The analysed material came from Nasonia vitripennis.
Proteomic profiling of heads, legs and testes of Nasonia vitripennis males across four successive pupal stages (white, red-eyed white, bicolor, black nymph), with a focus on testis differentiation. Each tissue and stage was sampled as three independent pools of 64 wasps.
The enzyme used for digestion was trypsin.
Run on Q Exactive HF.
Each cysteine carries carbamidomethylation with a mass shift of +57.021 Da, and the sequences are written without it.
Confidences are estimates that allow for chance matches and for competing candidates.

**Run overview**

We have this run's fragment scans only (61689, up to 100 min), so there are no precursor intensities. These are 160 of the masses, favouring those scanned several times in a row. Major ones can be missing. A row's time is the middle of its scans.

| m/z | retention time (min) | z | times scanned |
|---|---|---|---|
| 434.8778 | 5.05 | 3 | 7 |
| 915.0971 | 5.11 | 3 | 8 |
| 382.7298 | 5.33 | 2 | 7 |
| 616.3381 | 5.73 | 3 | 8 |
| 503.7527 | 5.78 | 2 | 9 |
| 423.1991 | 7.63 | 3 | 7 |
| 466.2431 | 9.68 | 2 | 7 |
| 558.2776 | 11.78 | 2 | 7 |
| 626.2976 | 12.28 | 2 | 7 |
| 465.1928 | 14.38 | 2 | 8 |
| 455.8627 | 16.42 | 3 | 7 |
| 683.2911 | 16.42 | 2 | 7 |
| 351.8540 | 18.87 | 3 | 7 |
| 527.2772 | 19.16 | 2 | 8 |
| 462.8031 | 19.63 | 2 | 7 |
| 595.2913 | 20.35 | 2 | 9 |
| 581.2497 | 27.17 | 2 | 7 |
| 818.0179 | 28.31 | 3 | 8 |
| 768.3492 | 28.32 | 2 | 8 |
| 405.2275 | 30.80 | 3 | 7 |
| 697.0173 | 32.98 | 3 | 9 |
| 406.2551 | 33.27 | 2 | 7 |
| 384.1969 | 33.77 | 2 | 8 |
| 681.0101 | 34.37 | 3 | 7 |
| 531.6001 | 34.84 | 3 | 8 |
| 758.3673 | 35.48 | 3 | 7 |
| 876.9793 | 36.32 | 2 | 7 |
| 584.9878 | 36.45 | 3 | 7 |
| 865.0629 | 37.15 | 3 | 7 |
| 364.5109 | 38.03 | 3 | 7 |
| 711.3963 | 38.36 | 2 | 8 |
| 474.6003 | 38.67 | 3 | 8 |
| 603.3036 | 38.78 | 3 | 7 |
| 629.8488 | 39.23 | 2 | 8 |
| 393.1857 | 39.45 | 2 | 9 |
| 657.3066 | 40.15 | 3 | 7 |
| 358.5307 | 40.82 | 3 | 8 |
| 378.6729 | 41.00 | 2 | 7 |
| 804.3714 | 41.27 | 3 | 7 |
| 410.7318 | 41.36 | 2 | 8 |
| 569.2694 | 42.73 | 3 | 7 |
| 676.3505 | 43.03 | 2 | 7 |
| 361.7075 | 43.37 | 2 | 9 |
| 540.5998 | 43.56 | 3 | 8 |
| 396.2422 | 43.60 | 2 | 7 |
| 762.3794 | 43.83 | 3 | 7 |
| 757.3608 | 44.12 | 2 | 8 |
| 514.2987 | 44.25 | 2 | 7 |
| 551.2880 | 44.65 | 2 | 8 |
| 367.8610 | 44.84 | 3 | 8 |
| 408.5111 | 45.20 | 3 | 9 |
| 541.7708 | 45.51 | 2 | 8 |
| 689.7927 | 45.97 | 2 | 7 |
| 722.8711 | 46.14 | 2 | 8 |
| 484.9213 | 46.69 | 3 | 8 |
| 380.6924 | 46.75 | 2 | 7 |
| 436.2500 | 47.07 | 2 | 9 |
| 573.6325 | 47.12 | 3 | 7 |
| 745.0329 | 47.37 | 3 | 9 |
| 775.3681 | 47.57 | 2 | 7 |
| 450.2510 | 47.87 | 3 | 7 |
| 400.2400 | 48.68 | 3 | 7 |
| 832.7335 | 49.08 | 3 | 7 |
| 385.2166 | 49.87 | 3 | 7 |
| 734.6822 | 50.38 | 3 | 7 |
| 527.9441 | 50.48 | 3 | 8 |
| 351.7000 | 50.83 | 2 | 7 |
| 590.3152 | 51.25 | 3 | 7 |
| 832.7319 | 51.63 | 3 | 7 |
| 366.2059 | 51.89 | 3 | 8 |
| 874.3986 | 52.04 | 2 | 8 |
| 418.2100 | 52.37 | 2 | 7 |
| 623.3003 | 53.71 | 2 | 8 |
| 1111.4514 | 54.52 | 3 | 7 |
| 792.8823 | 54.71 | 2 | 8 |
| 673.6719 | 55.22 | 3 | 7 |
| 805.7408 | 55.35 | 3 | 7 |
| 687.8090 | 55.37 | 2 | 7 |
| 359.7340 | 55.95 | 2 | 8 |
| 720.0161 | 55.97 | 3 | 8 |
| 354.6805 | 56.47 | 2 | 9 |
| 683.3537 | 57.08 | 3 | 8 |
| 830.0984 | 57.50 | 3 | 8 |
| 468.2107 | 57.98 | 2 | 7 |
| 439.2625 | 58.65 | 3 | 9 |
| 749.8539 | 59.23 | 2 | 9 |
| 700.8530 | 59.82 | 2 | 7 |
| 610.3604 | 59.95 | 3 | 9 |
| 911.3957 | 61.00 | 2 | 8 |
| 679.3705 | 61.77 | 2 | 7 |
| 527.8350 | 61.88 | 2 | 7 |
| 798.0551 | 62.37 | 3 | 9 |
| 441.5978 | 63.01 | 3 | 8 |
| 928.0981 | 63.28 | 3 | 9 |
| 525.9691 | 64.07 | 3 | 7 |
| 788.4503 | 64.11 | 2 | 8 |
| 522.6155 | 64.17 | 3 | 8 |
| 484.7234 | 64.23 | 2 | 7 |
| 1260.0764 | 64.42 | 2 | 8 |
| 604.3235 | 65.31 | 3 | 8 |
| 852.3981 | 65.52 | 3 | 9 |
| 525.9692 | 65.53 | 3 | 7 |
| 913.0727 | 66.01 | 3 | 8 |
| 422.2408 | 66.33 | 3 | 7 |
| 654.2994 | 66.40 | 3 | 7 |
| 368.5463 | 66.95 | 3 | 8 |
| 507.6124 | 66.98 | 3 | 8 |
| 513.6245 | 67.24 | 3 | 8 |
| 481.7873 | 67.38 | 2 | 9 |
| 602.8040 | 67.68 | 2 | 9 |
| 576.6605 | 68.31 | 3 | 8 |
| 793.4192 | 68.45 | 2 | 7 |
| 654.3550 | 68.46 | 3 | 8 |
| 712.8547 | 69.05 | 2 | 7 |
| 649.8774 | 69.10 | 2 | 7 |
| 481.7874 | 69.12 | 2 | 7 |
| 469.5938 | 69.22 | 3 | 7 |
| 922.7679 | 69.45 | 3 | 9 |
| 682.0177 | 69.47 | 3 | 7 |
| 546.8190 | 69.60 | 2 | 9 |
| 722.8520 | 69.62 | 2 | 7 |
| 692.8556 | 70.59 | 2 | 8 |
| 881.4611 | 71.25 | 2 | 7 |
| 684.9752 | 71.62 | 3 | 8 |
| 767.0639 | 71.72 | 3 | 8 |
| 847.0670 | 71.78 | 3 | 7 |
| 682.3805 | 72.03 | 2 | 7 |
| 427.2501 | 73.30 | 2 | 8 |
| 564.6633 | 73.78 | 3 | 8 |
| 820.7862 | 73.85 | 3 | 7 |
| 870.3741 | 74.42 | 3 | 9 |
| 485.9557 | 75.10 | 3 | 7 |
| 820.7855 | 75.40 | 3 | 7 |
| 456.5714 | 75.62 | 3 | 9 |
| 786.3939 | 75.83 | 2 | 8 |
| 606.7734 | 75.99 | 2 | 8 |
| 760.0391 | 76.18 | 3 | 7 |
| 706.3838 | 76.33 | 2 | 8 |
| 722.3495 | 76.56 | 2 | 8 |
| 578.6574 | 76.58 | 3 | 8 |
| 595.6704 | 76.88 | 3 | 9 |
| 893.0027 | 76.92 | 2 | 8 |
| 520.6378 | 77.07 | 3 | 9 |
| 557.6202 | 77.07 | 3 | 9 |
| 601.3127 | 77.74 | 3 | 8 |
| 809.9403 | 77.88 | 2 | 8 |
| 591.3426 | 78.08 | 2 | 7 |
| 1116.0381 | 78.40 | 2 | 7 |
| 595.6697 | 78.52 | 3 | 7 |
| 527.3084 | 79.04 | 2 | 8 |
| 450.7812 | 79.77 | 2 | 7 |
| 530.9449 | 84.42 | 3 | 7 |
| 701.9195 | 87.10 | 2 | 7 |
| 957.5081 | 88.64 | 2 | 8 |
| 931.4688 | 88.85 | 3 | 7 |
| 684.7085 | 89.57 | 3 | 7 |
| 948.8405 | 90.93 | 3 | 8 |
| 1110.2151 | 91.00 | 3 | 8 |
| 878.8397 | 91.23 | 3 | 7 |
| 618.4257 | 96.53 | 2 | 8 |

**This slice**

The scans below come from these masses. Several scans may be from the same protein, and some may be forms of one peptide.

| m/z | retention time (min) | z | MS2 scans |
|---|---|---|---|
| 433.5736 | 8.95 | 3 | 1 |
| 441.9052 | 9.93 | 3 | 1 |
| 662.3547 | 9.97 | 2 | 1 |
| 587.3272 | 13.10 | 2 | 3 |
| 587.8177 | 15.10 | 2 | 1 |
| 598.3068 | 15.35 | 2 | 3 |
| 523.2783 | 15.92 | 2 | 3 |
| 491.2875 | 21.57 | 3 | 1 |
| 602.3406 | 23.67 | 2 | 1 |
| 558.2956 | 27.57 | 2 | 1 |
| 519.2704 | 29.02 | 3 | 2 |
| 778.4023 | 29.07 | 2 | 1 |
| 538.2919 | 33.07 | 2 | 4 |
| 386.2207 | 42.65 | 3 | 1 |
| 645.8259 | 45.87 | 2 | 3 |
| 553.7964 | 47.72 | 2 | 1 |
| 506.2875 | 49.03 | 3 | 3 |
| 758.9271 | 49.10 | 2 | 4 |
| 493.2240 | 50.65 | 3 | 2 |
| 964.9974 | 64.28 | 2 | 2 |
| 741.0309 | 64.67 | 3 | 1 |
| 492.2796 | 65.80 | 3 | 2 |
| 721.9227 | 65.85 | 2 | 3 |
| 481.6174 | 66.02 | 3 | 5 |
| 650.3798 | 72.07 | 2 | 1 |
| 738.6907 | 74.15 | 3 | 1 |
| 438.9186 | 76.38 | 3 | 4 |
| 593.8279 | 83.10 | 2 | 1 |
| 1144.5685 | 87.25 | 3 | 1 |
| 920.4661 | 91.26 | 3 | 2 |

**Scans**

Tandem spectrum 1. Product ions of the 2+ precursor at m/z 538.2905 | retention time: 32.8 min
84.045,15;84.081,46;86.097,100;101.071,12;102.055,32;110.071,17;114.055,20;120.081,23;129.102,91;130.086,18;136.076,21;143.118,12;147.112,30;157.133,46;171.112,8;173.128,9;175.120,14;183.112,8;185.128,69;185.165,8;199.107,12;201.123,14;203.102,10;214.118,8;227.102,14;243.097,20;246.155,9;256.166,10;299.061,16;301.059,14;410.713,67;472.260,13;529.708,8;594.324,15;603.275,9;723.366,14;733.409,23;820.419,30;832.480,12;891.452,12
Putative peptide: ALAPEYAAAAK
Certainty: 0.99
Competing matches: -
From: Protein disulfide-isomerase (100121753, A0A7M7G6G1)
Fragment annotation: 147.112 = y1 | 594.324 = y6 | 723.366 = y7 | 820.419 = y8 | 410.713 = y8++ | 891.452 = y9 | 185.128 = b2 | 256.166 = b3 | 129.102 = y1-H2O | 130.086 = y1-NH3 | 201.123 = y2-NH3 | 157.133 = a2 | 199.107 = internal PE-CO | 214.118 = internal AAA | 227.102 = internal PE | 603.275 = internal PEYAAA | 84.045 = immonium E-H2O | 84.081 = immonium K-NH3 | 86.097 = immonium L/I | 102.055 = immonium E | 136.076 = immonium Y

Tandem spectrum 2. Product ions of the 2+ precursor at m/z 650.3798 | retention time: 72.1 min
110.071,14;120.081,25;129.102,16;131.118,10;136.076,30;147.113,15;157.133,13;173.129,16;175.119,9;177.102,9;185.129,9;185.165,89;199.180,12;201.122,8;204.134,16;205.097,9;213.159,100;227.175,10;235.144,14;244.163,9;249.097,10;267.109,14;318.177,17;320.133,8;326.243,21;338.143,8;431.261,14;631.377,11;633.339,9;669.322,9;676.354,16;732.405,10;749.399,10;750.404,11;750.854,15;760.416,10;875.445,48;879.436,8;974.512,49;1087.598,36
Putative peptide: VLIVDESLLNGK
Certainty: 0.99
Competing matches: -
From: Uncharacterized protein (100113497, A0A7M7G1C4)
Fragment annotation: 147.113 = y1 | 204.134 = y2 | 318.177 = y3 | 431.261 = y4 | 631.377 = y6 | 760.416 = y7 | 875.445 = y8 | 974.512 = y9 | 1087.598 = y10 | 213.159 = b2 | 326.243 = b3 | 129.102 = y1-H2O | 185.165 = a2 | 173.129 = internal SL-CO | 199.180 = internal LI-CO | 201.122 = internal SL | 227.175 = internal LI

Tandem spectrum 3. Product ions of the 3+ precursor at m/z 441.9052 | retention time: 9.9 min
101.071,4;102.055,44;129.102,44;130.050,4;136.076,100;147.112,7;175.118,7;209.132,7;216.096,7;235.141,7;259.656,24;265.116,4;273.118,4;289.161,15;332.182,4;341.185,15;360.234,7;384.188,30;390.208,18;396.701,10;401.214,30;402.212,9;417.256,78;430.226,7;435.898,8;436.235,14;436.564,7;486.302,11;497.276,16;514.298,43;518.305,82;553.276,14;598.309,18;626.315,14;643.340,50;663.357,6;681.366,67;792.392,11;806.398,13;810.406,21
Putative peptide: KGSQIEYTGGRK
Certainty: 0.99
Competing matches: -
From: Protein disulfide-isomerase (100121753, A0A7M7G6G1)
Fragment annotation: 147.112 = y1 | 360.234 = y3 | 417.256 = y4 | 209.132 = y4++ | 518.305 = y5 | 259.656 = y5++ | 681.366 = y6 | 341.185 = y6++ | 810.406 = y7 | 598.309 = y11++ | 401.214 = b4 | 514.298 = b5 | 643.340 = b6 | 806.398 = b7 | 129.102 = y1-H2O | 663.357 = y6-H2O | 332.182 = y6-H2O++ | 792.392 = y7-H2O | 396.701 = y7-H2O++ | 384.188 = b4-NH3 | 497.276 = b5-NH3 | 626.315 = b6-NH3 | 486.302 = a5 | 435.898 = p-H2O+++ | 216.096 = internal SQ | 265.116 = internal YT | 273.118 = internal GSQ | 101.071 = immonium Q | 102.055 = immonium E | 136.076 = immonium Y

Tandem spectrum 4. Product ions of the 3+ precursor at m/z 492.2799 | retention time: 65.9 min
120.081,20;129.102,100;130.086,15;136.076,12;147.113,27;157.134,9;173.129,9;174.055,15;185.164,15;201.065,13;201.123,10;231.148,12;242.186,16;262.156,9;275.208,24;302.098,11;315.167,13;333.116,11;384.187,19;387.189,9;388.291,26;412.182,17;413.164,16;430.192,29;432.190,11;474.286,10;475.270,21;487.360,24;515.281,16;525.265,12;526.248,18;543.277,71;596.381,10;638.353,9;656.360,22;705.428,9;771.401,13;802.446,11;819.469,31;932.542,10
Putative peptide: KADDIINW[+31.9898]VLKK
Certainty: 0.90
Competing matches: -
From: Protein disulfide-isomerase (100121753, A0A7M7G6G1)
Fragment annotation: 147.113 = y1 | 275.208 = y2 | 388.291 = y3 | 487.360 = y4 | 705.428 = y5 | 819.469 = y6 | 638.353 = y10++ | 315.167 = b3 | 430.192 = b4 | 543.277 = b5 | 656.360 = b6 | 129.102 = y1-H2O | 130.086 = y1-NH3 | 802.446 = y6-NH3 | 412.182 = b4-H2O | 413.164 = b4-NH3 | 525.265 = b5-H2O | 526.248 = b5-NH3 | 515.281 = a5 | 242.186 = internal LK | 302.098 = internal ADD | 333.116 = internal NW[+31.9898] | 432.190 = internal NW[+31.9898]V

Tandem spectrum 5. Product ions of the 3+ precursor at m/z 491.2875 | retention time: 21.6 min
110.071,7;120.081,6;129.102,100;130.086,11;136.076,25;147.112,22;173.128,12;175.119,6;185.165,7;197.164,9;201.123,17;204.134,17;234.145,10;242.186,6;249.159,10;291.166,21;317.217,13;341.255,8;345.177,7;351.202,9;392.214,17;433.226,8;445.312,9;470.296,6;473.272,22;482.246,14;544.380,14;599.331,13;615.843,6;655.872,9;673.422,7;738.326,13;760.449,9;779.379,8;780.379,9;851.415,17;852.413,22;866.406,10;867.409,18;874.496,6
Putative peptide: KLVEQNSEVKLGK
Certainty: 0.99
Competing matches: -
From: Protein disulfide-isomerase (100121753, A0A7M7G6G1)
Fragment annotation: 147.112 = y1 | 204.134 = y2 | 317.217 = y3 | 445.312 = y4 | 544.380 = y5 | 673.422 = y6 | 760.449 = y7 | 874.496 = y8 | 242.186 = b2 | 341.255 = b3 | 470.296 = b4 | 129.102 = y1-H2O | 130.086 = y1-NH3 | 291.166 = b5-NH3++

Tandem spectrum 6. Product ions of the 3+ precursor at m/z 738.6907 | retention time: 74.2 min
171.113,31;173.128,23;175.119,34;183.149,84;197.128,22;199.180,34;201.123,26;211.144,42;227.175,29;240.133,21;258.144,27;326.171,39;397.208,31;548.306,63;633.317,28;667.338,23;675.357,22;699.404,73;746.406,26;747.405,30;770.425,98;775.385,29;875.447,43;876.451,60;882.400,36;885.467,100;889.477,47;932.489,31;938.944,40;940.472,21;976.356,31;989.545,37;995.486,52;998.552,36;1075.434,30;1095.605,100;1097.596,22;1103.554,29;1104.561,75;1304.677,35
Putative peptide: no confident match
Seems to contain ions of: VASLDIELTVEER (2+, m/z 737.39): 171.113 = b2 | 175.119 = y1 | 258.144 = b3 | 633.317 = y5 | 746.406 = y6 | 875.447 = y7 | 1103.554 = y9

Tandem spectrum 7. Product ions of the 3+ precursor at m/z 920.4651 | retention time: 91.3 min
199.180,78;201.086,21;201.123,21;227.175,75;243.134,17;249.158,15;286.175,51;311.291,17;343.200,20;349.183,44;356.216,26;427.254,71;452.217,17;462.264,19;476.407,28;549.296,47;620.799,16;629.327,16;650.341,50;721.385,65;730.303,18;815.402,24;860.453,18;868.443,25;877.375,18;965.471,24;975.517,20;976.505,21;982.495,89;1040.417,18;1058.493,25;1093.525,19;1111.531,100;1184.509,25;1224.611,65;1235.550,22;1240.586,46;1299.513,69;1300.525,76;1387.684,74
Putative peptide: not identified
Seems to contain ions of: SVVAGGGCVEAALSIYLENFATSLSSR (3+, m/z 920.13): 286.175 = b3 | 349.183 = y3 | 462.264 = y4 | 549.296 = y5 | 721.385 = y7 | 982.495 = y9 | 1058.493 = b12 | 1111.531 = y10 | 1387.684 = y12

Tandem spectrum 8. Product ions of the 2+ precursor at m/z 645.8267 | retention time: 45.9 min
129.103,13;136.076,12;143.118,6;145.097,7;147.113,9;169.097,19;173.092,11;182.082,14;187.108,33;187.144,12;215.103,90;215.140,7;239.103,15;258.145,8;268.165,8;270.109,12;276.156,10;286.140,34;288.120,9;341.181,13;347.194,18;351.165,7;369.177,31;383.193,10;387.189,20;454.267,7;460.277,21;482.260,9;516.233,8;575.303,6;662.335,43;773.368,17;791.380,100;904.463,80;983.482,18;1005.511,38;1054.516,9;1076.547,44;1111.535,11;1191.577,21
Putative peptide: VDATIESDLAEK
Certainty: 0.99
Competing matches: -
From: Protein disulfide-isomerase (100121753, A0A7M7G6G1)
Fragment annotation: 147.113 = y1 | 276.156 = y2 | 347.194 = y3 | 460.277 = y4 | 575.303 = y5 | 662.335 = y6 | 791.380 = y7 | 904.463 = y8 | 1005.511 = y9 | 1076.547 = y10 | 1191.577 = y11 | 215.103 = b2 | 286.140 = b3 | 387.189 = b4 | 129.103 = y1-H2O | 773.368 = y7-H2O | 369.177 = b4-H2O | 482.260 = b5-H2O | 187.108 = a2 | 258.145 = a3 | 145.097 = internal AT-CO | 173.092 = internal AT | 187.144 = internal TI-CO | 215.140 = internal TI | 270.109 = internal DAT-H2O | 288.120 = internal DAT

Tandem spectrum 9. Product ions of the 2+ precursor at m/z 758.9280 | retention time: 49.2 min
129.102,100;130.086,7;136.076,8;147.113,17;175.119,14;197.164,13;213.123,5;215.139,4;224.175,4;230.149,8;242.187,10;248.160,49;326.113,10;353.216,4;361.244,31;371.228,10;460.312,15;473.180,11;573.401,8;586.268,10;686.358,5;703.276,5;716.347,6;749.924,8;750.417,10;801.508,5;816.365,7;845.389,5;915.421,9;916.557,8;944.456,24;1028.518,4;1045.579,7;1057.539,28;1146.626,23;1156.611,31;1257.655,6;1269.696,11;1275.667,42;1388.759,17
Putative peptide: KIETEDEVLVITK
Certainty: 0.99
Competing matches: -
From: Protein disulfide-isomerase (100121753, A0A7M7G6G1)
Fragment annotation: 147.113 = y1 | 248.160 = y2 | 361.244 = y3 | 460.312 = y4 | 573.401 = y5 | 801.508 = y7 | 1045.579 = y9 | 1146.626 = y10 | 1275.667 = y11 | 1388.759 = y12 | 242.187 = b2 | 371.228 = b3 | 716.347 = b6 | 845.389 = b7 | 944.456 = b8 | 1057.539 = b9 | 1156.611 = b10 | 1269.696 = b11 | 129.102 = y1-H2O | 130.086 = y1-NH3 | 230.149 = y2-H2O | 1257.655 = y11-H2O | 224.175 = b2-H2O | 353.216 = b3-H2O | 749.924 = p-H2O++ | 750.417 = p-NH3++ | 215.139 = internal IT

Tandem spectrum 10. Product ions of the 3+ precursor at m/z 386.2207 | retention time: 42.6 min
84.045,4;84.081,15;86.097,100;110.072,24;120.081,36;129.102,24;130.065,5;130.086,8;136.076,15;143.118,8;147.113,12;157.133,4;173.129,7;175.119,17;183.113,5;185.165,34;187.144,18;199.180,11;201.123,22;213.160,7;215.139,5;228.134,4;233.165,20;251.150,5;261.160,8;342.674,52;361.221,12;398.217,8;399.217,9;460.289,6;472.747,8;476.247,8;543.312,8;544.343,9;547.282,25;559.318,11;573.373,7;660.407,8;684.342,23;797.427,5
Putative peptide: VIFIHADVSR
Certainty: 0.99
Competing matches: -
From: Uncharacterized protein (100121968, A0A7M7H4F3)
Fragment annotation: 175.119 = y1 | 361.221 = y3 | 476.247 = y4 | 547.282 = y5 | 684.342 = y6 | 342.674 = y6++ | 797.427 = y7 | 399.217 = y7++ | 472.747 = y8++ | 213.160 = b2 | 185.165 = a2 | 233.165 = internal IF-CO | 251.150 = internal IH | 261.160 = internal IF | 398.217 = internal FIH | 86.097 = immonium L/I | 110.072 = immonium H | 120.081 = immonium F

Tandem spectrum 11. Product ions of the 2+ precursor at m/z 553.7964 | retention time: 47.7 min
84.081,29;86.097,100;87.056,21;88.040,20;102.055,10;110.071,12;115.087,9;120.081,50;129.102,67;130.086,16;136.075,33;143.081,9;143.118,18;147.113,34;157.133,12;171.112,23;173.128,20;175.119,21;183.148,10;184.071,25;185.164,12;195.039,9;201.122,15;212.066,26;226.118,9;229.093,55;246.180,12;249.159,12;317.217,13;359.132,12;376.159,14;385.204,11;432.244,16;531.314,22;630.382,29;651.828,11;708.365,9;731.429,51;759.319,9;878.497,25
Putative peptide: NNFTVVDAVK
Certainty: 0.99
Competing matches: -
From: Uncharacterized protein (100121968, A0A7M7H4F3)
Fragment annotation: 147.113 = y1 | 246.180 = y2 | 317.217 = y3 | 432.244 = y4 | 531.314 = y5 | 630.382 = y6 | 731.429 = y7 | 878.497 = y8 | 229.093 = b2 | 376.159 = b3 | 129.102 = y1-H2O | 130.086 = y1-NH3 | 212.066 = b2-NH3 | 359.132 = b3-NH3 | 87.056 = a1 | 143.118 = internal AV-CO | 171.112 = internal AV | 173.128 = internal TV-CO | 201.122 = internal TV | 385.204 = internal VVDA | 84.081 = immonium K-NH3 | 88.040 = immonium D | 120.081 = immonium F

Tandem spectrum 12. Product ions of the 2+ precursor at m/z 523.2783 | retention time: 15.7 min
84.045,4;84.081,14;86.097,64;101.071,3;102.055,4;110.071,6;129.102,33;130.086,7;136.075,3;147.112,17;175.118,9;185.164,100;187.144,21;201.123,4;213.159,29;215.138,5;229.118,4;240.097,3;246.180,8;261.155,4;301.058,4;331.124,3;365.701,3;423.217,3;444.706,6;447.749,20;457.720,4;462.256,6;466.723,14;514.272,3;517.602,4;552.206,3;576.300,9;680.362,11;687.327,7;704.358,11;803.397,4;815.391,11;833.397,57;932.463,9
Putative peptide: LVEQNSEVK
Certainty: 0.99
Competing matches: -
From: Protein disulfide-isomerase (100121753, A0A7M7G6G1)
Fragment annotation: 147.112 = y1 | 246.180 = y2 | 462.256 = y4 | 576.300 = y5 | 704.358 = y6 | 833.397 = y7 | 932.463 = y8 | 213.159 = b2 | 129.102 = y1-H2O | 130.086 = y1-NH3 | 687.327 = y6-NH3 | 815.391 = y7-H2O | 185.164 = a2 | 514.272 = p-H2O++ | 201.123 = internal VE-CO | 229.118 = internal VE | 331.124 = internal NSE | 84.045 = immonium E-H2O | 84.081 = immonium K-NH3 | 86.097 = immonium L/I | 101.071 = immonium Q | 102.055 = immonium E

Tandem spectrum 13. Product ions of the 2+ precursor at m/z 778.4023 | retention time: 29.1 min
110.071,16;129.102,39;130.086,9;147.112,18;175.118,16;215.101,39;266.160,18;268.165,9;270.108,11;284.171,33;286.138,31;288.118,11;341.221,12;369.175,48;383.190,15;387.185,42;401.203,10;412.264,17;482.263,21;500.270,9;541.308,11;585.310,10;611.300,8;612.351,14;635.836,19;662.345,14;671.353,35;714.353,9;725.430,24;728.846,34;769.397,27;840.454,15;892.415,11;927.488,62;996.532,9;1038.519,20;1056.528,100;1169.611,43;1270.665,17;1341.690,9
Relative to scan 8, this peptide measures about 265.15 Da heavier. Shared peaks include that scan's b2, b3, b4 and y1. Moved by the same mass: that scan's y2 to 541.308 (y4 here), y3 to 612.351 (y5 here), y4 to 725.430 (y6 here), y5 to 840.454 (y7 here), y6 to 927.488 (y8 here).
Putative peptide: VDATIESDLAEKHK
Certainty: 0.99
Competing matches: -
From: Protein disulfide-isomerase (100121753, A0A7M7G6G1)
Fragment annotation: 147.112 = y1 | 284.171 = y2 | 412.264 = y3 | 541.308 = y4 | 612.351 = y5 | 725.430 = y6 | 840.454 = y7 | 927.488 = y8 | 1056.528 = y9 | 1169.611 = y10 | 585.310 = y10++ | 1270.665 = y11 | 635.836 = y11++ | 1341.690 = y12 | 671.353 = y12++ | 215.101 = b2 | 286.138 = b3 | 387.185 = b4 | 500.270 = b5 | 129.102 = y1-H2O | 130.086 = y1-NH3 | 266.160 = y2-H2O | 1038.519 = y9-H2O | 662.345 = y12-H2O++ | 369.175 = b4-H2O | 482.263 = b5-H2O | 611.300 = b6-H2O | 769.397 = p-H2O++ | 270.108 = internal DAT-H2O | 288.118 = internal DAT | 401.203 = internal DATI | 110.071 = immonium H

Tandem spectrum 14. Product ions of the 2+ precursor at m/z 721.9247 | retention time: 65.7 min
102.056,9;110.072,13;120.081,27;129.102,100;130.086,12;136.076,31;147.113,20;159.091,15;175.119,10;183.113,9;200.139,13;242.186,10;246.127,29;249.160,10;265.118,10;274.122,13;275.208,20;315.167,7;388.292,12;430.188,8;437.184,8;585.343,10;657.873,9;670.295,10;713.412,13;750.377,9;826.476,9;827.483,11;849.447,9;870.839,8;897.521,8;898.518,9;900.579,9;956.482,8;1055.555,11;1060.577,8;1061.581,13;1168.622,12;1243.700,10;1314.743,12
Against scan 4, this peptide measures about 31.98 Da lighter. Shared peaks include scan 4's b3, b4, y1, y2 and y3.
Putative peptide: KADDIINWVLKK
Certainty: 0.99
Competing matches: -
From: Protein disulfide-isomerase (100121753, A0A7M7G6G1)
Fragment annotation: 147.113 = y1 | 275.208 = y2 | 388.292 = y3 | 1243.700 = y10 | 1314.743 = y11 | 657.873 = y11++ | 200.139 = b2 | 315.167 = b3 | 430.188 = b4 | 956.482 = b8 | 1055.555 = b9 | 1168.622 = b10 | 129.102 = y1-H2O | 130.086 = y1-NH3 | 183.113 = b2-NH3 | 713.412 = p-NH3++ | 159.091 = immonium W

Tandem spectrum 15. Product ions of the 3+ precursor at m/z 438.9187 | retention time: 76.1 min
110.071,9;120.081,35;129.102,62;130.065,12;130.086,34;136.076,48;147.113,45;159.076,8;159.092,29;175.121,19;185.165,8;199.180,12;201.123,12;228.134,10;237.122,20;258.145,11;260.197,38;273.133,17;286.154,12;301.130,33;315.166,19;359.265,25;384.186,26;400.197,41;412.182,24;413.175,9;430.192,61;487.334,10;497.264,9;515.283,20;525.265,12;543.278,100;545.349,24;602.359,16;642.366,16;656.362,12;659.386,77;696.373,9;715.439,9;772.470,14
Against scan 14, the neutral mass is about 128.10 Da lighter. The peaks in common include that scan's b3, b4 and y1. Shifted by that mass: scan 14's y3 to 260.197 (y2 here).
Putative peptide: KADDIINWVLK
Certainty: 0.99
Competing matches: -
From: Protein disulfide-isomerase (100121753, A0A7M7G6G1)
Fragment annotation: 147.113 = y1 | 260.197 = y2 | 359.265 = y3 | 545.349 = y4 | 659.386 = y5 | 772.470 = y6 | 315.166 = b3 | 430.192 = b4 | 543.278 = b5 | 656.362 = b6 | 129.102 = y1-H2O | 130.086 = y1-NH3 | 642.366 = y5-NH3 | 412.182 = b4-H2O | 525.265 = b5-H2O | 515.283 = a5 | 228.134 = internal IN | 273.133 = internal NW-CO | 286.154 = internal WV | 301.130 = internal NW | 400.197 = internal NWV | 159.092 = immonium W

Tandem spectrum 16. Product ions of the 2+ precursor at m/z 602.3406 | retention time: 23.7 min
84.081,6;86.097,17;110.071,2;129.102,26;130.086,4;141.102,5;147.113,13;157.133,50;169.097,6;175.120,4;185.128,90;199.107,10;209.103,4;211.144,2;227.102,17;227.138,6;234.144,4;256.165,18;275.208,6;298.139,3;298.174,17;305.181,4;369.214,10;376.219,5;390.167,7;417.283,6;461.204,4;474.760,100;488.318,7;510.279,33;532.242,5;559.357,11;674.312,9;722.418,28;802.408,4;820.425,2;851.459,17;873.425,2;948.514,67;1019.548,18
Compared with scan 1, this peptide measures about 128.10 Da heavier. Shared peaks include that scan's b2, b3 and y1. Moved by the same mass, divided by the ion's charge: scan 1's y6 to 722.418 (y7 here), y7 to 851.459 (y8 here), y8 to 948.514 (y9 here), y8++ to 474.760 (y9++ here), y9 to 1019.548 (y10 here).
Putative peptide: ALAPEYAAAAKK
Certainty: 0.99
Competing matches: -
From: Protein disulfide-isomerase (100121753, A0A7M7G6G1)
Fragment annotation: 147.113 = y1 | 275.208 = y2 | 417.283 = y4 | 488.318 = y5 | 559.357 = y6 | 722.418 = y7 | 851.459 = y8 | 948.514 = y9 | 474.760 = y9++ | 1019.548 = y10 | 510.279 = y10++ | 185.128 = b2 | 256.165 = b3 | 129.102 = y1-H2O | 130.086 = y1-NH3 | 157.133 = a2 | 141.102 = internal AP-CO | 169.097 = internal AP | 199.107 = internal PE-CO | 227.102 = internal PE | 298.139 = internal APE | 390.167 = internal PEY | 461.204 = internal APEY | 532.242 = internal PEYAA | 84.081 = immonium K-NH3 | 86.097 = immonium L/I

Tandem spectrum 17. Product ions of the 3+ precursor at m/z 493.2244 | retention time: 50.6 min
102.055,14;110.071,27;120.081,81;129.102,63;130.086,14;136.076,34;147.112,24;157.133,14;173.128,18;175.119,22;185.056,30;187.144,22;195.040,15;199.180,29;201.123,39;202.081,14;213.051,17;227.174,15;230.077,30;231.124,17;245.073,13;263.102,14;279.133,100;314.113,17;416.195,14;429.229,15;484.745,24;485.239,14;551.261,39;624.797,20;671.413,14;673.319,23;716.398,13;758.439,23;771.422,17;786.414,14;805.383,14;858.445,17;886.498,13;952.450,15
Putative peptide: DNFDEALEKHPY
Certainty: 0.99
Competing matches: -
From: Protein disulfide-isomerase (100121753, A0A7M7G6G1)
Fragment annotation: 279.133 = y2 | 416.195 = y3 | 786.414 = y6 | 429.229 = y7++ | 551.261 = y9++ | 624.797 = y10++ | 230.077 = b2 | 484.745 = y8-H2O++ | 485.239 = y8-NH3++ | 213.051 = b2-NH3 | 202.081 = a2 | 263.102 = internal FD | 102.055 = immonium E | 110.071 = immonium H | 120.081 = immonium F | 136.076 = immonium Y

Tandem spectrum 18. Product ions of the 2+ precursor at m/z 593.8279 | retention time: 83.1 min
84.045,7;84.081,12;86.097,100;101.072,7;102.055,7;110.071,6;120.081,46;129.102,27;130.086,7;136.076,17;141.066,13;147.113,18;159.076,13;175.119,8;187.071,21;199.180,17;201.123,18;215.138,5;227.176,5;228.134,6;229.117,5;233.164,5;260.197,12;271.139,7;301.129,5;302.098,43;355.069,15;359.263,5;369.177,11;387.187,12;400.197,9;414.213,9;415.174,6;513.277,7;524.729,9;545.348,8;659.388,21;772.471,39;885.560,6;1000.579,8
Compared with scan 15, this peptide measures about 128.09 Da lighter. Shared peaks include that scan's y1, y2, y3, y4, y5 and y6. Shifted by that mass: that scan's b3 to 187.071 (b2 here), b4 to 302.098 (b3 here).
Putative peptide: ADDIINWVLK
Certainty: 0.99
Competing matches: -
From: Protein disulfide-isomerase (100121753, A0A7M7G6G1)
Fragment annotation: 147.113 = y1 | 260.197 = y2 | 359.263 = y3 | 545.348 = y4 | 659.388 = y5 | 772.471 = y6 | 885.560 = y7 | 1000.579 = y8 | 187.071 = b2 | 302.098 = b3 | 129.102 = y1-H2O | 130.086 = y1-NH3 | 159.076 = a2 | 199.180 = internal II-CO | 201.123 = internal DI-CO | 227.176 = internal II | 228.134 = internal IN | 229.117 = internal DI | 301.129 = internal NW | 400.197 = internal NWV | 414.213 = internal INW | 513.277 = internal INWV | 84.081 = immonium K-NH3 | 86.097 = immonium L/I

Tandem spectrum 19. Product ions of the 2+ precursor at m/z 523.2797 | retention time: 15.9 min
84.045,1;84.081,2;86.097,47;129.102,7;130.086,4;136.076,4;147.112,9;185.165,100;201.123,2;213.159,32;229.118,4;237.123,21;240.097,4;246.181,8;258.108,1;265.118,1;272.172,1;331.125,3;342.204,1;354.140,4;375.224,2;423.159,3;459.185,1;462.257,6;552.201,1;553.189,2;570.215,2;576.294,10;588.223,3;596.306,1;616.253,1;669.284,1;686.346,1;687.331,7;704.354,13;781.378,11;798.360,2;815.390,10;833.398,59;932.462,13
The same precursor as scan 12 and at about the same time. Recurring here: scan 12's b2, y1, y2, y4, y5, y6, y7 and y8.
Putative peptide: LVEQNSEVK
Certainty: 0.99
Competing matches: -
From: Protein disulfide-isomerase (100121753, A0A7M7G6G1)
Fragment annotation: 147.112 = y1 | 246.181 = y2 | 375.224 = y3 | 462.257 = y4 | 576.294 = y5 | 704.354 = y6 | 833.398 = y7 | 932.462 = y8 | 213.159 = b2 | 342.204 = b3 | 129.102 = y1-H2O | 130.086 = y1-NH3 | 686.346 = y6-H2O | 687.331 = y6-NH3 | 815.390 = y7-H2O | 185.165 = a2 | 201.123 = internal VE-CO | 229.118 = internal VE | 240.097 = internal EQ-H2O | 258.108 = internal EQ | 331.125 = internal NSE | 459.185 = internal EQNS | 84.045 = immonium E-H2O | 84.081 = immonium K-NH3 | 86.097 = immonium L/I

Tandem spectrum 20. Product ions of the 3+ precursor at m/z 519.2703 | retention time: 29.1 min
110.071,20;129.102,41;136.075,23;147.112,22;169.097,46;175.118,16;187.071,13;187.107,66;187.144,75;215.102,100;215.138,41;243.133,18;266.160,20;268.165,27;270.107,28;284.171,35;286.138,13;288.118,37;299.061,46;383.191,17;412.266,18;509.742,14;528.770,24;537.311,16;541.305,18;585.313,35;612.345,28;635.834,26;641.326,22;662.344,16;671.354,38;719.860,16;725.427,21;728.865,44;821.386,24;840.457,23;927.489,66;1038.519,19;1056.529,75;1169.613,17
The same neutral mass as scan 13, at another charge and at about the same time. Shared peaks include that scan's y6, y7, y8, y9, y10, y10++, y11++ and y12++.
Putative peptide: VDATIESDLAEKHK
Certainty: 0.99
Competing matches: -
From: Protein disulfide-isomerase (100121753, A0A7M7G6G1)
Fragment annotation: 147.112 = y1 | 284.171 = y2 | 412.266 = y3 | 541.305 = y4 | 612.345 = y5 | 725.427 = y6 | 840.457 = y7 | 927.489 = y8 | 1056.529 = y9 | 528.770 = y9++ | 1169.613 = y10 | 585.313 = y10++ | 635.834 = y11++ | 671.354 = y12++ | 728.865 = y13++ | 215.102 = b2 | 286.138 = b3 | 129.102 = y1-H2O | 266.160 = y2-H2O | 1038.519 = y9-H2O | 662.344 = y12-H2O++ | 719.860 = y13-H2O++ | 187.107 = a2 | 187.071 = internal DA | 187.144 = internal TI-CO | 215.138 = internal TI | 243.133 = internal IE | 270.107 = internal DAT-H2O | 288.118 = internal DAT | 110.071 = immonium H

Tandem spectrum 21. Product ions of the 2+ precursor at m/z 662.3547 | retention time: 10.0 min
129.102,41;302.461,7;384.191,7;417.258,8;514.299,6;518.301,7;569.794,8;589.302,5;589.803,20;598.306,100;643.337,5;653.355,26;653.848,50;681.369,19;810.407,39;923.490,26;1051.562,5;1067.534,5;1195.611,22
The same neutral mass as scan 3, at another charge and at about the same time. The peaks in common include that scan's b5, b6, y4, y5, y6, y7 and y11++.
Putative peptide: KGSQIEYTGGRK
Certainty: 0.99
Competing matches: -
From: Protein disulfide-isomerase (100121753, A0A7M7G6G1)
Fragment annotation: 417.258 = y4 | 518.301 = y5 | 681.369 = y6 | 810.407 = y7 | 923.490 = y8 | 1051.562 = y9 | 569.794 = y10++ | 1195.611 = y11 | 598.306 = y11++ | 514.299 = b5 | 643.337 = b6 | 589.302 = b11++ | 129.102 = y1-H2O | 589.803 = y11-NH3++ | 384.191 = b4-NH3 | 653.355 = p-H2O++ | 653.848 = p-NH3++

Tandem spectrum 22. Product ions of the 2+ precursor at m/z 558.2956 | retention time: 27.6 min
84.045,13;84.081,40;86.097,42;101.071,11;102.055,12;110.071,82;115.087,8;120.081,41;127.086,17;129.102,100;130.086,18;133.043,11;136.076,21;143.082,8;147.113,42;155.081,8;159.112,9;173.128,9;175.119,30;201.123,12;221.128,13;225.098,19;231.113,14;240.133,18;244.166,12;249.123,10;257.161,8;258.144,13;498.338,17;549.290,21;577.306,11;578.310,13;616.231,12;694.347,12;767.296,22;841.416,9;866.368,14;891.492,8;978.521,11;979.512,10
Putative peptide: HSEIVAGFQK
Certainty: 0.99
Competing matches: -
From: Uncharacterized protein (100121968, A0A7M7H4F3)
Fragment annotation: 147.113 = y1 | 891.492 = y8 | 978.521 = y9 | 225.098 = b2 | 694.347 = b7 | 841.416 = b8 | 129.102 = y1-H2O | 130.086 = y1-NH3 | 257.161 = y2-H2O | 258.144 = y2-NH3 | 549.290 = p-H2O++ | 84.045 = immonium E-H2O | 84.081 = immonium K-NH3 | 86.097 = immonium L/I | 101.071 = immonium Q | 102.055 = immonium E | 110.071 = immonium H | 120.081 = immonium F

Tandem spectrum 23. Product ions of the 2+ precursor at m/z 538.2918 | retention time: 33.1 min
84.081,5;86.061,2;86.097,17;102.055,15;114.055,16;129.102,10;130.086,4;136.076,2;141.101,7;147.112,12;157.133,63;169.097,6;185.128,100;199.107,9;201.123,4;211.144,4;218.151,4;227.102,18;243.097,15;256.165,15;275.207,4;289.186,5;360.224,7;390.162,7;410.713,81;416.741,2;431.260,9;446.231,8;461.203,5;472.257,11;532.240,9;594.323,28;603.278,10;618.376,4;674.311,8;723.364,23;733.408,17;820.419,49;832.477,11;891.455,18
Same precursor as scan 1 and at about the same time. The peaks in common include scan 1's b2, b3, y1, y6, y7, y8, y8++ and y9.
Putative peptide: ALAPEYAAAAK
Certainty: 0.99
Competing matches: -
From: Protein disulfide-isomerase (100121753, A0A7M7G6G1)
Fragment annotation: 147.112 = y1 | 218.151 = y2 | 289.186 = y3 | 360.224 = y4 | 431.260 = y5 | 594.323 = y6 | 723.364 = y7 | 820.419 = y8 | 410.713 = y8++ | 891.455 = y9 | 446.231 = y9++ | 185.128 = b2 | 256.165 = b3 | 129.102 = y1-H2O | 130.086 = y1-NH3 | 201.123 = y2-NH3 | 157.133 = a2 | 141.101 = internal AP-CO | 169.097 = internal AP | 199.107 = internal PE-CO | 227.102 = internal PE | 390.162 = internal PEY | 461.203 = internal APEY | 532.240 = internal PEYAA | 603.278 = internal PEYAAA | 84.081 = immonium K-NH3 | 86.097 = immonium L/I | 102.055 = immonium E | 136.076 = immonium Y

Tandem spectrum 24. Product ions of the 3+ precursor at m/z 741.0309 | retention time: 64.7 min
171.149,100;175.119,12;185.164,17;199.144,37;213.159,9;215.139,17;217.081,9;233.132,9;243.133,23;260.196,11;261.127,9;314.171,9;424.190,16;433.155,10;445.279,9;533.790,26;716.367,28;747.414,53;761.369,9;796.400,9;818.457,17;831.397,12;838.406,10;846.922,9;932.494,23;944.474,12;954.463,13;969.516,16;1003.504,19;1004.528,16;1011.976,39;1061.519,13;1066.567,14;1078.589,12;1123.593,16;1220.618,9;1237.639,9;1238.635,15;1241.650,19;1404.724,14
Putative peptide: VVDTDTWYYNKEYVNALK
Certainty: 0.90
Competing matches: -
From: Uncharacterized protein (100113497, A0A7M7G1C4)
Fragment annotation: 260.196 = y2 | 445.279 = y4 | 1078.589 = y9 | 1241.650 = y10 | 1404.724 = y11 | 954.463 = y15++ | 1011.976 = y16++ | 1061.519 = y17++ | 199.144 = b2 | 314.171 = b3 | 171.149 = a2 | 433.155 = internal DTDT
Apparently also in the isolation window: LESFANAPFTVQR (2+, m/z 740.39): 175.119 = y1 | 243.133 = b2 | 747.414 = y6 | 818.457 = y7 | 932.494 = y8 | 1237.639 = y11

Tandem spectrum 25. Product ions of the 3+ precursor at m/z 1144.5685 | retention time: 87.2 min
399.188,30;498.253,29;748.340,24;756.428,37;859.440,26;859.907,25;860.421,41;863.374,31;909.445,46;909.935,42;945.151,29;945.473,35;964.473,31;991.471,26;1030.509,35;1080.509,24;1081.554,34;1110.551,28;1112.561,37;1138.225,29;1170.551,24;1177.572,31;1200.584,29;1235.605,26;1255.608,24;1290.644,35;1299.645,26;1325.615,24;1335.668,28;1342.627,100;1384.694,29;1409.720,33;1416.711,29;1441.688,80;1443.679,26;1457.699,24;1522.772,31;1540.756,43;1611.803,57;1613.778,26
Putative peptide: DLSTVDEAKAFIEAN[+0.9840]NVAVVGFFKDAESENAK via the M+2 peak
Certainty: 0.45
Competing matches: DLSTVDEAKAFIEANNVAVVGFFKDAESENAK via the M+3 peak, probability 0.35; DLSTVDEAKAFIEANN[+0.9840]VAVVGFFKDAESENAK via the M+2 peak, probability 0.10
From: Protein disulfide-isomerase (100121753, A0A7M7G6G1)
Fragment annotation (top candidate): 748.340 = y7 | 863.374 = y8 | 991.471 = y9 | 1342.627 = y12 | 1441.688 = y13 | 1540.756 = y14 | 1611.803 = y15 | 1200.584 = y22++ | 1335.668 = y25++ | 1457.699 = y27++ | 1030.509 = b10 | 1177.572 = b11 | 1290.644 = b12 | 860.421 = b16++ | 909.935 = b17++ | 945.473 = b18++ | 1325.615 = y12-NH3 | 1522.772 = y14-H2O | 399.188 = b4-H2O | 498.253 = b5-H2O | 1138.225 = p-NH3+++

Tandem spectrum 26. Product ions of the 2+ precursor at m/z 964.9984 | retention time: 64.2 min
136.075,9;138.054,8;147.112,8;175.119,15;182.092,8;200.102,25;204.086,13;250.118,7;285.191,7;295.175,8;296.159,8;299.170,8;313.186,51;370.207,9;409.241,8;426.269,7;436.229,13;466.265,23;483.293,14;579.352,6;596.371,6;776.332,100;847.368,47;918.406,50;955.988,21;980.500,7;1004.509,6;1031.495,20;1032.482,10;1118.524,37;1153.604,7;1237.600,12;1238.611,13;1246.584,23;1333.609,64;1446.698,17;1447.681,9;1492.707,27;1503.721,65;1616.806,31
Putative peptide: QAIIGLSQSLAAPCNTER
Certainty: 0.99
Competing matches: -
From: Uncharacterized protein (100121968, A0A7M7H4F3)
Fragment annotation: 175.119 = y1 | 776.332 = y6 | 847.368 = y7 | 918.406 = y8 | 1031.495 = y9 | 1118.524 = y10 | 1246.584 = y11 | 1333.609 = y12 | 1446.698 = y13 | 1503.721 = y14 | 1616.806 = y15 | 200.102 = b2 | 313.186 = b3 | 426.269 = b4 | 483.293 = b5 | 596.371 = b6 | 182.092 = b2-H2O | 295.175 = b3-H2O | 296.159 = b3-NH3 | 409.241 = b4-NH3 | 466.265 = b5-NH3 | 579.352 = b6-NH3 | 285.191 = a3 | 955.988 = p-H2O++

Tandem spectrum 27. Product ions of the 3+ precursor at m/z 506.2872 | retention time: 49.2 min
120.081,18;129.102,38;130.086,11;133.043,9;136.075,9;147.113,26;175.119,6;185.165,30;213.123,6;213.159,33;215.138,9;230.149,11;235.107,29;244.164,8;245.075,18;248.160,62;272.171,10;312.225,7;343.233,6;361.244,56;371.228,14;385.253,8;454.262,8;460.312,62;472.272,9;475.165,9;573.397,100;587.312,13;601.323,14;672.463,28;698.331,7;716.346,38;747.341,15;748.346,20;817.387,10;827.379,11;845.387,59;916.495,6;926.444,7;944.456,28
The same neutral mass as scan 9, in a different charge state and at about the same time. Shared peaks include scan 9's b6, b7, b8, y1, y2, y3, y4 and y5.
Putative peptide: KIETEDEVLVITK
Certainty: 0.99
Competing matches: -
From: Protein disulfide-isomerase (100121753, A0A7M7G6G1)
Fragment annotation: 147.113 = y1 | 248.160 = y2 | 361.244 = y3 | 460.312 = y4 | 573.397 = y5 | 672.463 = y6 | 371.228 = b3 | 472.272 = b4 | 601.323 = b5 | 716.346 = b6 | 845.387 = b7 | 944.456 = b8 | 129.102 = y1-H2O | 130.086 = y1-NH3 | 230.149 = y2-H2O | 454.262 = b4-H2O | 698.331 = b6-H2O | 827.379 = b7-H2O | 926.444 = b8-H2O | 343.233 = a3 | 817.387 = a7 | 185.165 = internal VL-CO | 213.159 = internal VL | 215.138 = internal IT | 245.075 = internal ED | 312.225 = internal VLV | 475.165 = internal ETED

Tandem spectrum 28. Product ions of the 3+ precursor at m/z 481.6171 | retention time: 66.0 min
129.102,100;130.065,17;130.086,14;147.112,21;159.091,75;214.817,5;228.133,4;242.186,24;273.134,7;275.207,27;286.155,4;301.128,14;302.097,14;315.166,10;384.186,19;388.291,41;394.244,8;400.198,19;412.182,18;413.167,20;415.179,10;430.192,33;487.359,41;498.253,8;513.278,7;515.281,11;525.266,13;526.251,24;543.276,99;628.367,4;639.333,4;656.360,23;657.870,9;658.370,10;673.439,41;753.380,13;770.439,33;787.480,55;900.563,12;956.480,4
Same neutral mass as scan 14, at another charge and at about the same time. The peaks in common include scan 14's b3, b4, b8, y1, y2, y3 and y11++.
Putative peptide: KADDIINWVLKK
Certainty: 0.99
Competing matches: -
From: Protein disulfide-isomerase (100121753, A0A7M7G6G1)
Fragment annotation: 147.112 = y1 | 275.207 = y2 | 388.291 = y3 | 487.359 = y4 | 673.439 = y5 | 787.480 = y6 | 394.244 = y6++ | 900.563 = y7 | 657.870 = y11++ | 315.166 = b3 | 430.192 = b4 | 543.276 = b5 | 656.360 = b6 | 956.480 = b8 | 129.102 = y1-H2O | 130.086 = y1-NH3 | 412.182 = b4-H2O | 413.167 = b4-NH3 | 525.266 = b5-H2O | 526.251 = b5-NH3 | 639.333 = b6-NH3 | 753.380 = b7-NH3 | 515.281 = a5 | 628.367 = a6 | 228.133 = internal IN | 242.186 = internal LK | 273.134 = internal NW-CO | 286.155 = internal WV | 301.128 = internal NW | 302.097 = internal ADD | 400.198 = internal NWV | 415.179 = internal ADDI | 513.278 = internal INWV | 159.091 = immonium W | 658.370 = y11++ M+1

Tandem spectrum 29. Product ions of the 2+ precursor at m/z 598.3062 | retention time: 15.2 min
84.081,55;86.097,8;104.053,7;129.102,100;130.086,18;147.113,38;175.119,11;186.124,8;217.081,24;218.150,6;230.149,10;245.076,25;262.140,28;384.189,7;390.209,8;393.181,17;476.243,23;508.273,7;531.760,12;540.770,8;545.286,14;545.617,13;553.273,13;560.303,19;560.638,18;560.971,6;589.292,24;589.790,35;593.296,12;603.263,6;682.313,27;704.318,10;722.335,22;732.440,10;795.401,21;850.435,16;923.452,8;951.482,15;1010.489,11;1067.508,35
Relative to scan 3, the neutral mass is about 128.10 Da lighter. Moved by the same mass: that scan's y5 to 390.209 (y4 here), y6 to 553.273 (y5 here), y7 to 682.313 (y6 here).
Putative peptide: KGSQIEYTGGR
Certainty: 0.99
Competing matches: -
From: Protein disulfide-isomerase (100121753, A0A7M7G6G1)
Fragment annotation: 175.119 = y1 | 390.209 = y4 | 553.273 = y5 | 682.313 = y6 | 795.401 = y7 | 923.452 = y8 | 1010.489 = y9 | 1067.508 = y10 | 186.124 = b2 | 384.189 = b4-NH3 | 589.790 = p-NH3++ | 84.081 = immonium K-NH3 | 86.097 = immonium L/I

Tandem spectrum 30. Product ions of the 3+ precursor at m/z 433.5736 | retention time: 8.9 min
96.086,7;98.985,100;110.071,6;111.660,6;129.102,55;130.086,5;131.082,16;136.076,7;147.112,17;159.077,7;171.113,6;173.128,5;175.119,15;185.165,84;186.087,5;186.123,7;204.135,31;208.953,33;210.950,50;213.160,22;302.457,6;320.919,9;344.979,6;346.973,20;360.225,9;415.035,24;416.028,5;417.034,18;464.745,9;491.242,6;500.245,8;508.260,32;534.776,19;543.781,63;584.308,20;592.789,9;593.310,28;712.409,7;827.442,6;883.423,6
Putative peptide: IVASTDKSHGVGK
Certainty: 0.99
Competing matches: -
From: Uncharacterized protein (100121968, A0A7M7H4F3)
Fragment annotation: 147.112 = y1 | 204.135 = y2 | 360.225 = y4 | 584.308 = y6 | 712.409 = y7 | 827.442 = y8 | 464.745 = y9++ | 508.260 = y10++ | 543.781 = y11++ | 593.310 = y12++ | 213.160 = b2 | 129.102 = y1-H2O | 130.086 = y1-NH3 | 186.123 = y2-H2O | 534.776 = y11-H2O++ | 185.165 = a2 | 131.082 = internal AS-CO | 159.077 = internal AS | 171.113 = internal VA | 110.071 = immonium H

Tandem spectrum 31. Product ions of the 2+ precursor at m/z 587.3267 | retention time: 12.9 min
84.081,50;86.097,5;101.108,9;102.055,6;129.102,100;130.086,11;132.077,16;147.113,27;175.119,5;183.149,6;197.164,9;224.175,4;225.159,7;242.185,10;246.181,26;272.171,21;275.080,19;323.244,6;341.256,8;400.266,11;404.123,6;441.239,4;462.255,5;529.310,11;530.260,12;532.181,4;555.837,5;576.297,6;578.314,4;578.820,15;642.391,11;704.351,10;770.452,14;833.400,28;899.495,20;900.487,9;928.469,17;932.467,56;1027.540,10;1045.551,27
Against scan 19, the neutral mass is about 128.09 Da heavier. Recurring here: that scan's y1, y2, y4, y5, y6, y7 and y8. Moved by the same mass: scan 19's b2 to 341.256 (b3 here).
Putative peptide: KLVEQNSEVK
Certainty: 0.99
Competing matches: -
From: Protein disulfide-isomerase (100121753, A0A7M7G6G1)
Fragment annotation: 147.113 = y1 | 246.181 = y2 | 462.255 = y4 | 576.297 = y5 | 704.351 = y6 | 833.400 = y7 | 932.467 = y8 | 1045.551 = y9 | 242.185 = b2 | 341.256 = b3 | 928.469 = b8 | 1027.540 = b9 | 129.102 = y1-H2O | 130.086 = y1-NH3 | 224.175 = b2-H2O | 225.159 = b2-NH3 | 323.244 = b3-H2O | 101.108 = a1 | 84.081 = immonium K-NH3 | 86.097 = immonium L/I | 102.055 = immonium E
Apparently also in the isolation window: NCEQLEKPR (2+, m/z 587.29): 175.119 = y1 | 272.171 = y2 | 275.080 = b2 | 400.266 = y3 | 404.123 = b3 | 529.310 = y4 | 532.181 = b4 | 642.391 = y5 | 770.452 = y6 | 899.495 = y7

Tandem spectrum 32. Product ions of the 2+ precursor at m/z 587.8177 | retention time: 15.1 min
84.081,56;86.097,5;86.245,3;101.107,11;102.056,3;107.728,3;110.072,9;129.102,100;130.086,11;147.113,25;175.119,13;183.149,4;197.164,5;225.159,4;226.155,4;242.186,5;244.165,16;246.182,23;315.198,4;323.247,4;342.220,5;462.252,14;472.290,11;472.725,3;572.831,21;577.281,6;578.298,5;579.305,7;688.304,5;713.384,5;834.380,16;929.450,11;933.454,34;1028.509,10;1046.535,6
Against scan 31, the neutral mass is about 0.98 Da heavier. Shared peaks include that scan's b2, y1, y2 and y4. Shifted by that mass: scan 31's b8 to 929.450, b9 to 1028.509, y5 to 577.281, y7 to 834.380, y8 to 933.454.
Putative peptide: KLVEQN[+0.9840]SEVK
Certainty: 0.99
Competing matches: -
From: Protein disulfide-isomerase (100121753, A0A7M7G6G1)
Fragment annotation: 147.113 = y1 | 246.182 = y2 | 462.252 = y4 | 577.281 = y5 | 834.380 = y7 | 933.454 = y8 | 1046.535 = y9 | 242.186 = b2 | 713.384 = b6 | 929.450 = b8 | 1028.509 = b9 | 129.102 = y1-H2O | 130.086 = y1-NH3 | 688.304 = y6-NH3 | 225.159 = b2-NH3 | 323.247 = b3-H2O | 101.107 = a1 | 579.305 = p-NH3++ | 84.081 = immonium K-NH3 | 86.097 = immonium L/I | 102.056 = immonium E

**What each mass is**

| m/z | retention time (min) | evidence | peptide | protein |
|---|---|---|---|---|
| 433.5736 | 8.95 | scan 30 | IVASTDKSHGVGK | Uncharacterized protein (A0A7M7H4F3) |
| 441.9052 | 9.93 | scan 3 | KGSQIEYTGGRK | Protein disulfide-isomerase (A0A7M7G6G1) |
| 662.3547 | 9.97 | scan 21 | KGSQIEYTGGRK | Protein disulfide-isomerase (A0A7M7G6G1) |
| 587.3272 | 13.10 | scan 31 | KLVEQNSEVK | Protein disulfide-isomerase (A0A7M7G6G1) |
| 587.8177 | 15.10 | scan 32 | KLVEQN[+0.9840]SEVK | Protein disulfide-isomerase (A0A7M7G6G1) |
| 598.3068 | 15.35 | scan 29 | KGSQIEYTGGR | Protein disulfide-isomerase (A0A7M7G6G1) |
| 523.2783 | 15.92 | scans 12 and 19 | LVEQNSEVK | Protein disulfide-isomerase (A0A7M7G6G1) |
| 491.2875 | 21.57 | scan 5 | KLVEQNSEVKLGK | Protein disulfide-isomerase (A0A7M7G6G1) |
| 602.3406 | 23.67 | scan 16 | ALAPEYAAAAKK | Protein disulfide-isomerase (A0A7M7G6G1) |
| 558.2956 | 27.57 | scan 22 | HSEIVAGFQK | Uncharacterized protein (A0A7M7H4F3) |
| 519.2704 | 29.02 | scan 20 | VDATIESDLAEKHK | Protein disulfide-isomerase (A0A7M7G6G1) |
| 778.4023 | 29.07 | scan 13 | VDATIESDLAEKHK | Protein disulfide-isomerase (A0A7M7G6G1) |
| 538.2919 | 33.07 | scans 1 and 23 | ALAPEYAAAAK | Protein disulfide-isomerase (A0A7M7G6G1) |
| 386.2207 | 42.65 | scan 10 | VIFIHADVSR | Uncharacterized protein (A0A7M7H4F3) |
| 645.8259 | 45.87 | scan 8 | VDATIESDLAEK | Protein disulfide-isomerase (A0A7M7G6G1) |
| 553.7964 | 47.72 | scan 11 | NNFTVVDAVK | Uncharacterized protein (A0A7M7H4F3) |
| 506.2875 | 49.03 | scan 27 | KIETEDEVLVITK | Protein disulfide-isomerase (A0A7M7G6G1) |
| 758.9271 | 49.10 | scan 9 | KIETEDEVLVITK | Protein disulfide-isomerase (A0A7M7G6G1) |
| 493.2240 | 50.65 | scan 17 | DNFDEALEKHPY | Protein disulfide-isomerase (A0A7M7G6G1) |
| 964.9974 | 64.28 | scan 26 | QAIIGLSQSLAAPCNTER | Uncharacterized protein (A0A7M7H4F3) |
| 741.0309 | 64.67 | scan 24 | VVDTDTWYYNKEYVNALK | Uncharacterized protein (A0A7M7G1C4) |
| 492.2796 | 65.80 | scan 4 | KADDIINW[+31.9898]VLKK | Protein disulfide-isomerase (A0A7M7G6G1) |
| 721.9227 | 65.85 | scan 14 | KADDIINWVLKK | Protein disulfide-isomerase (A0A7M7G6G1) |
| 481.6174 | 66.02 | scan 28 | KADDIINWVLKK | Protein disulfide-isomerase (A0A7M7G6G1) |
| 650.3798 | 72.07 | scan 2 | VLIVDESLLNGK | Uncharacterized protein (A0A7M7G1C4) |
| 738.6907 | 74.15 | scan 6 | not assigned | - |
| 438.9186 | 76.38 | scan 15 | KADDIINWVLK | Protein disulfide-isomerase (A0A7M7G6G1) |
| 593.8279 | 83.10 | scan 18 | ADDIINWVLK | Protein disulfide-isomerase (A0A7M7G6G1) |
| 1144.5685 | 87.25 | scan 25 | DLSTVDEAKAFIEAN[+0.9840]NVAVVGFFKDAESENAK via the M+2 peak (uncertain) | Protein disulfide-isomerase (A0A7M7G6G1) |
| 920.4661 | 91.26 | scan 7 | not assigned | - |

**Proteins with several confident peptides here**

- Scans 1, 3, 4, 5, 8, 9, 12, 13, 14, 15, 16, 17, 18, 19, 20, 21, 23, 25, 27, 28, 29, 31 and 32: 15 peptides of Protein disulfide-isomerase (100121753, A0A7M7G6G1). These scans cover residues 21-45, 60-97, 109-131 and 138-169 of its 496 residues.
- Scans 2 and 24: 2 peptides of Uncharacterized protein (100113497, A0A7M7G1C4). These scans cover residues 30-47 and 113-124 of its 183 residues.
- Scans 10, 11, 22, 26 and 30: 5 peptides of Uncharacterized protein (100121968, A0A7M7H4F3). These scans cover residues 86-118, 197-214 and 305-314 of its 337 residues.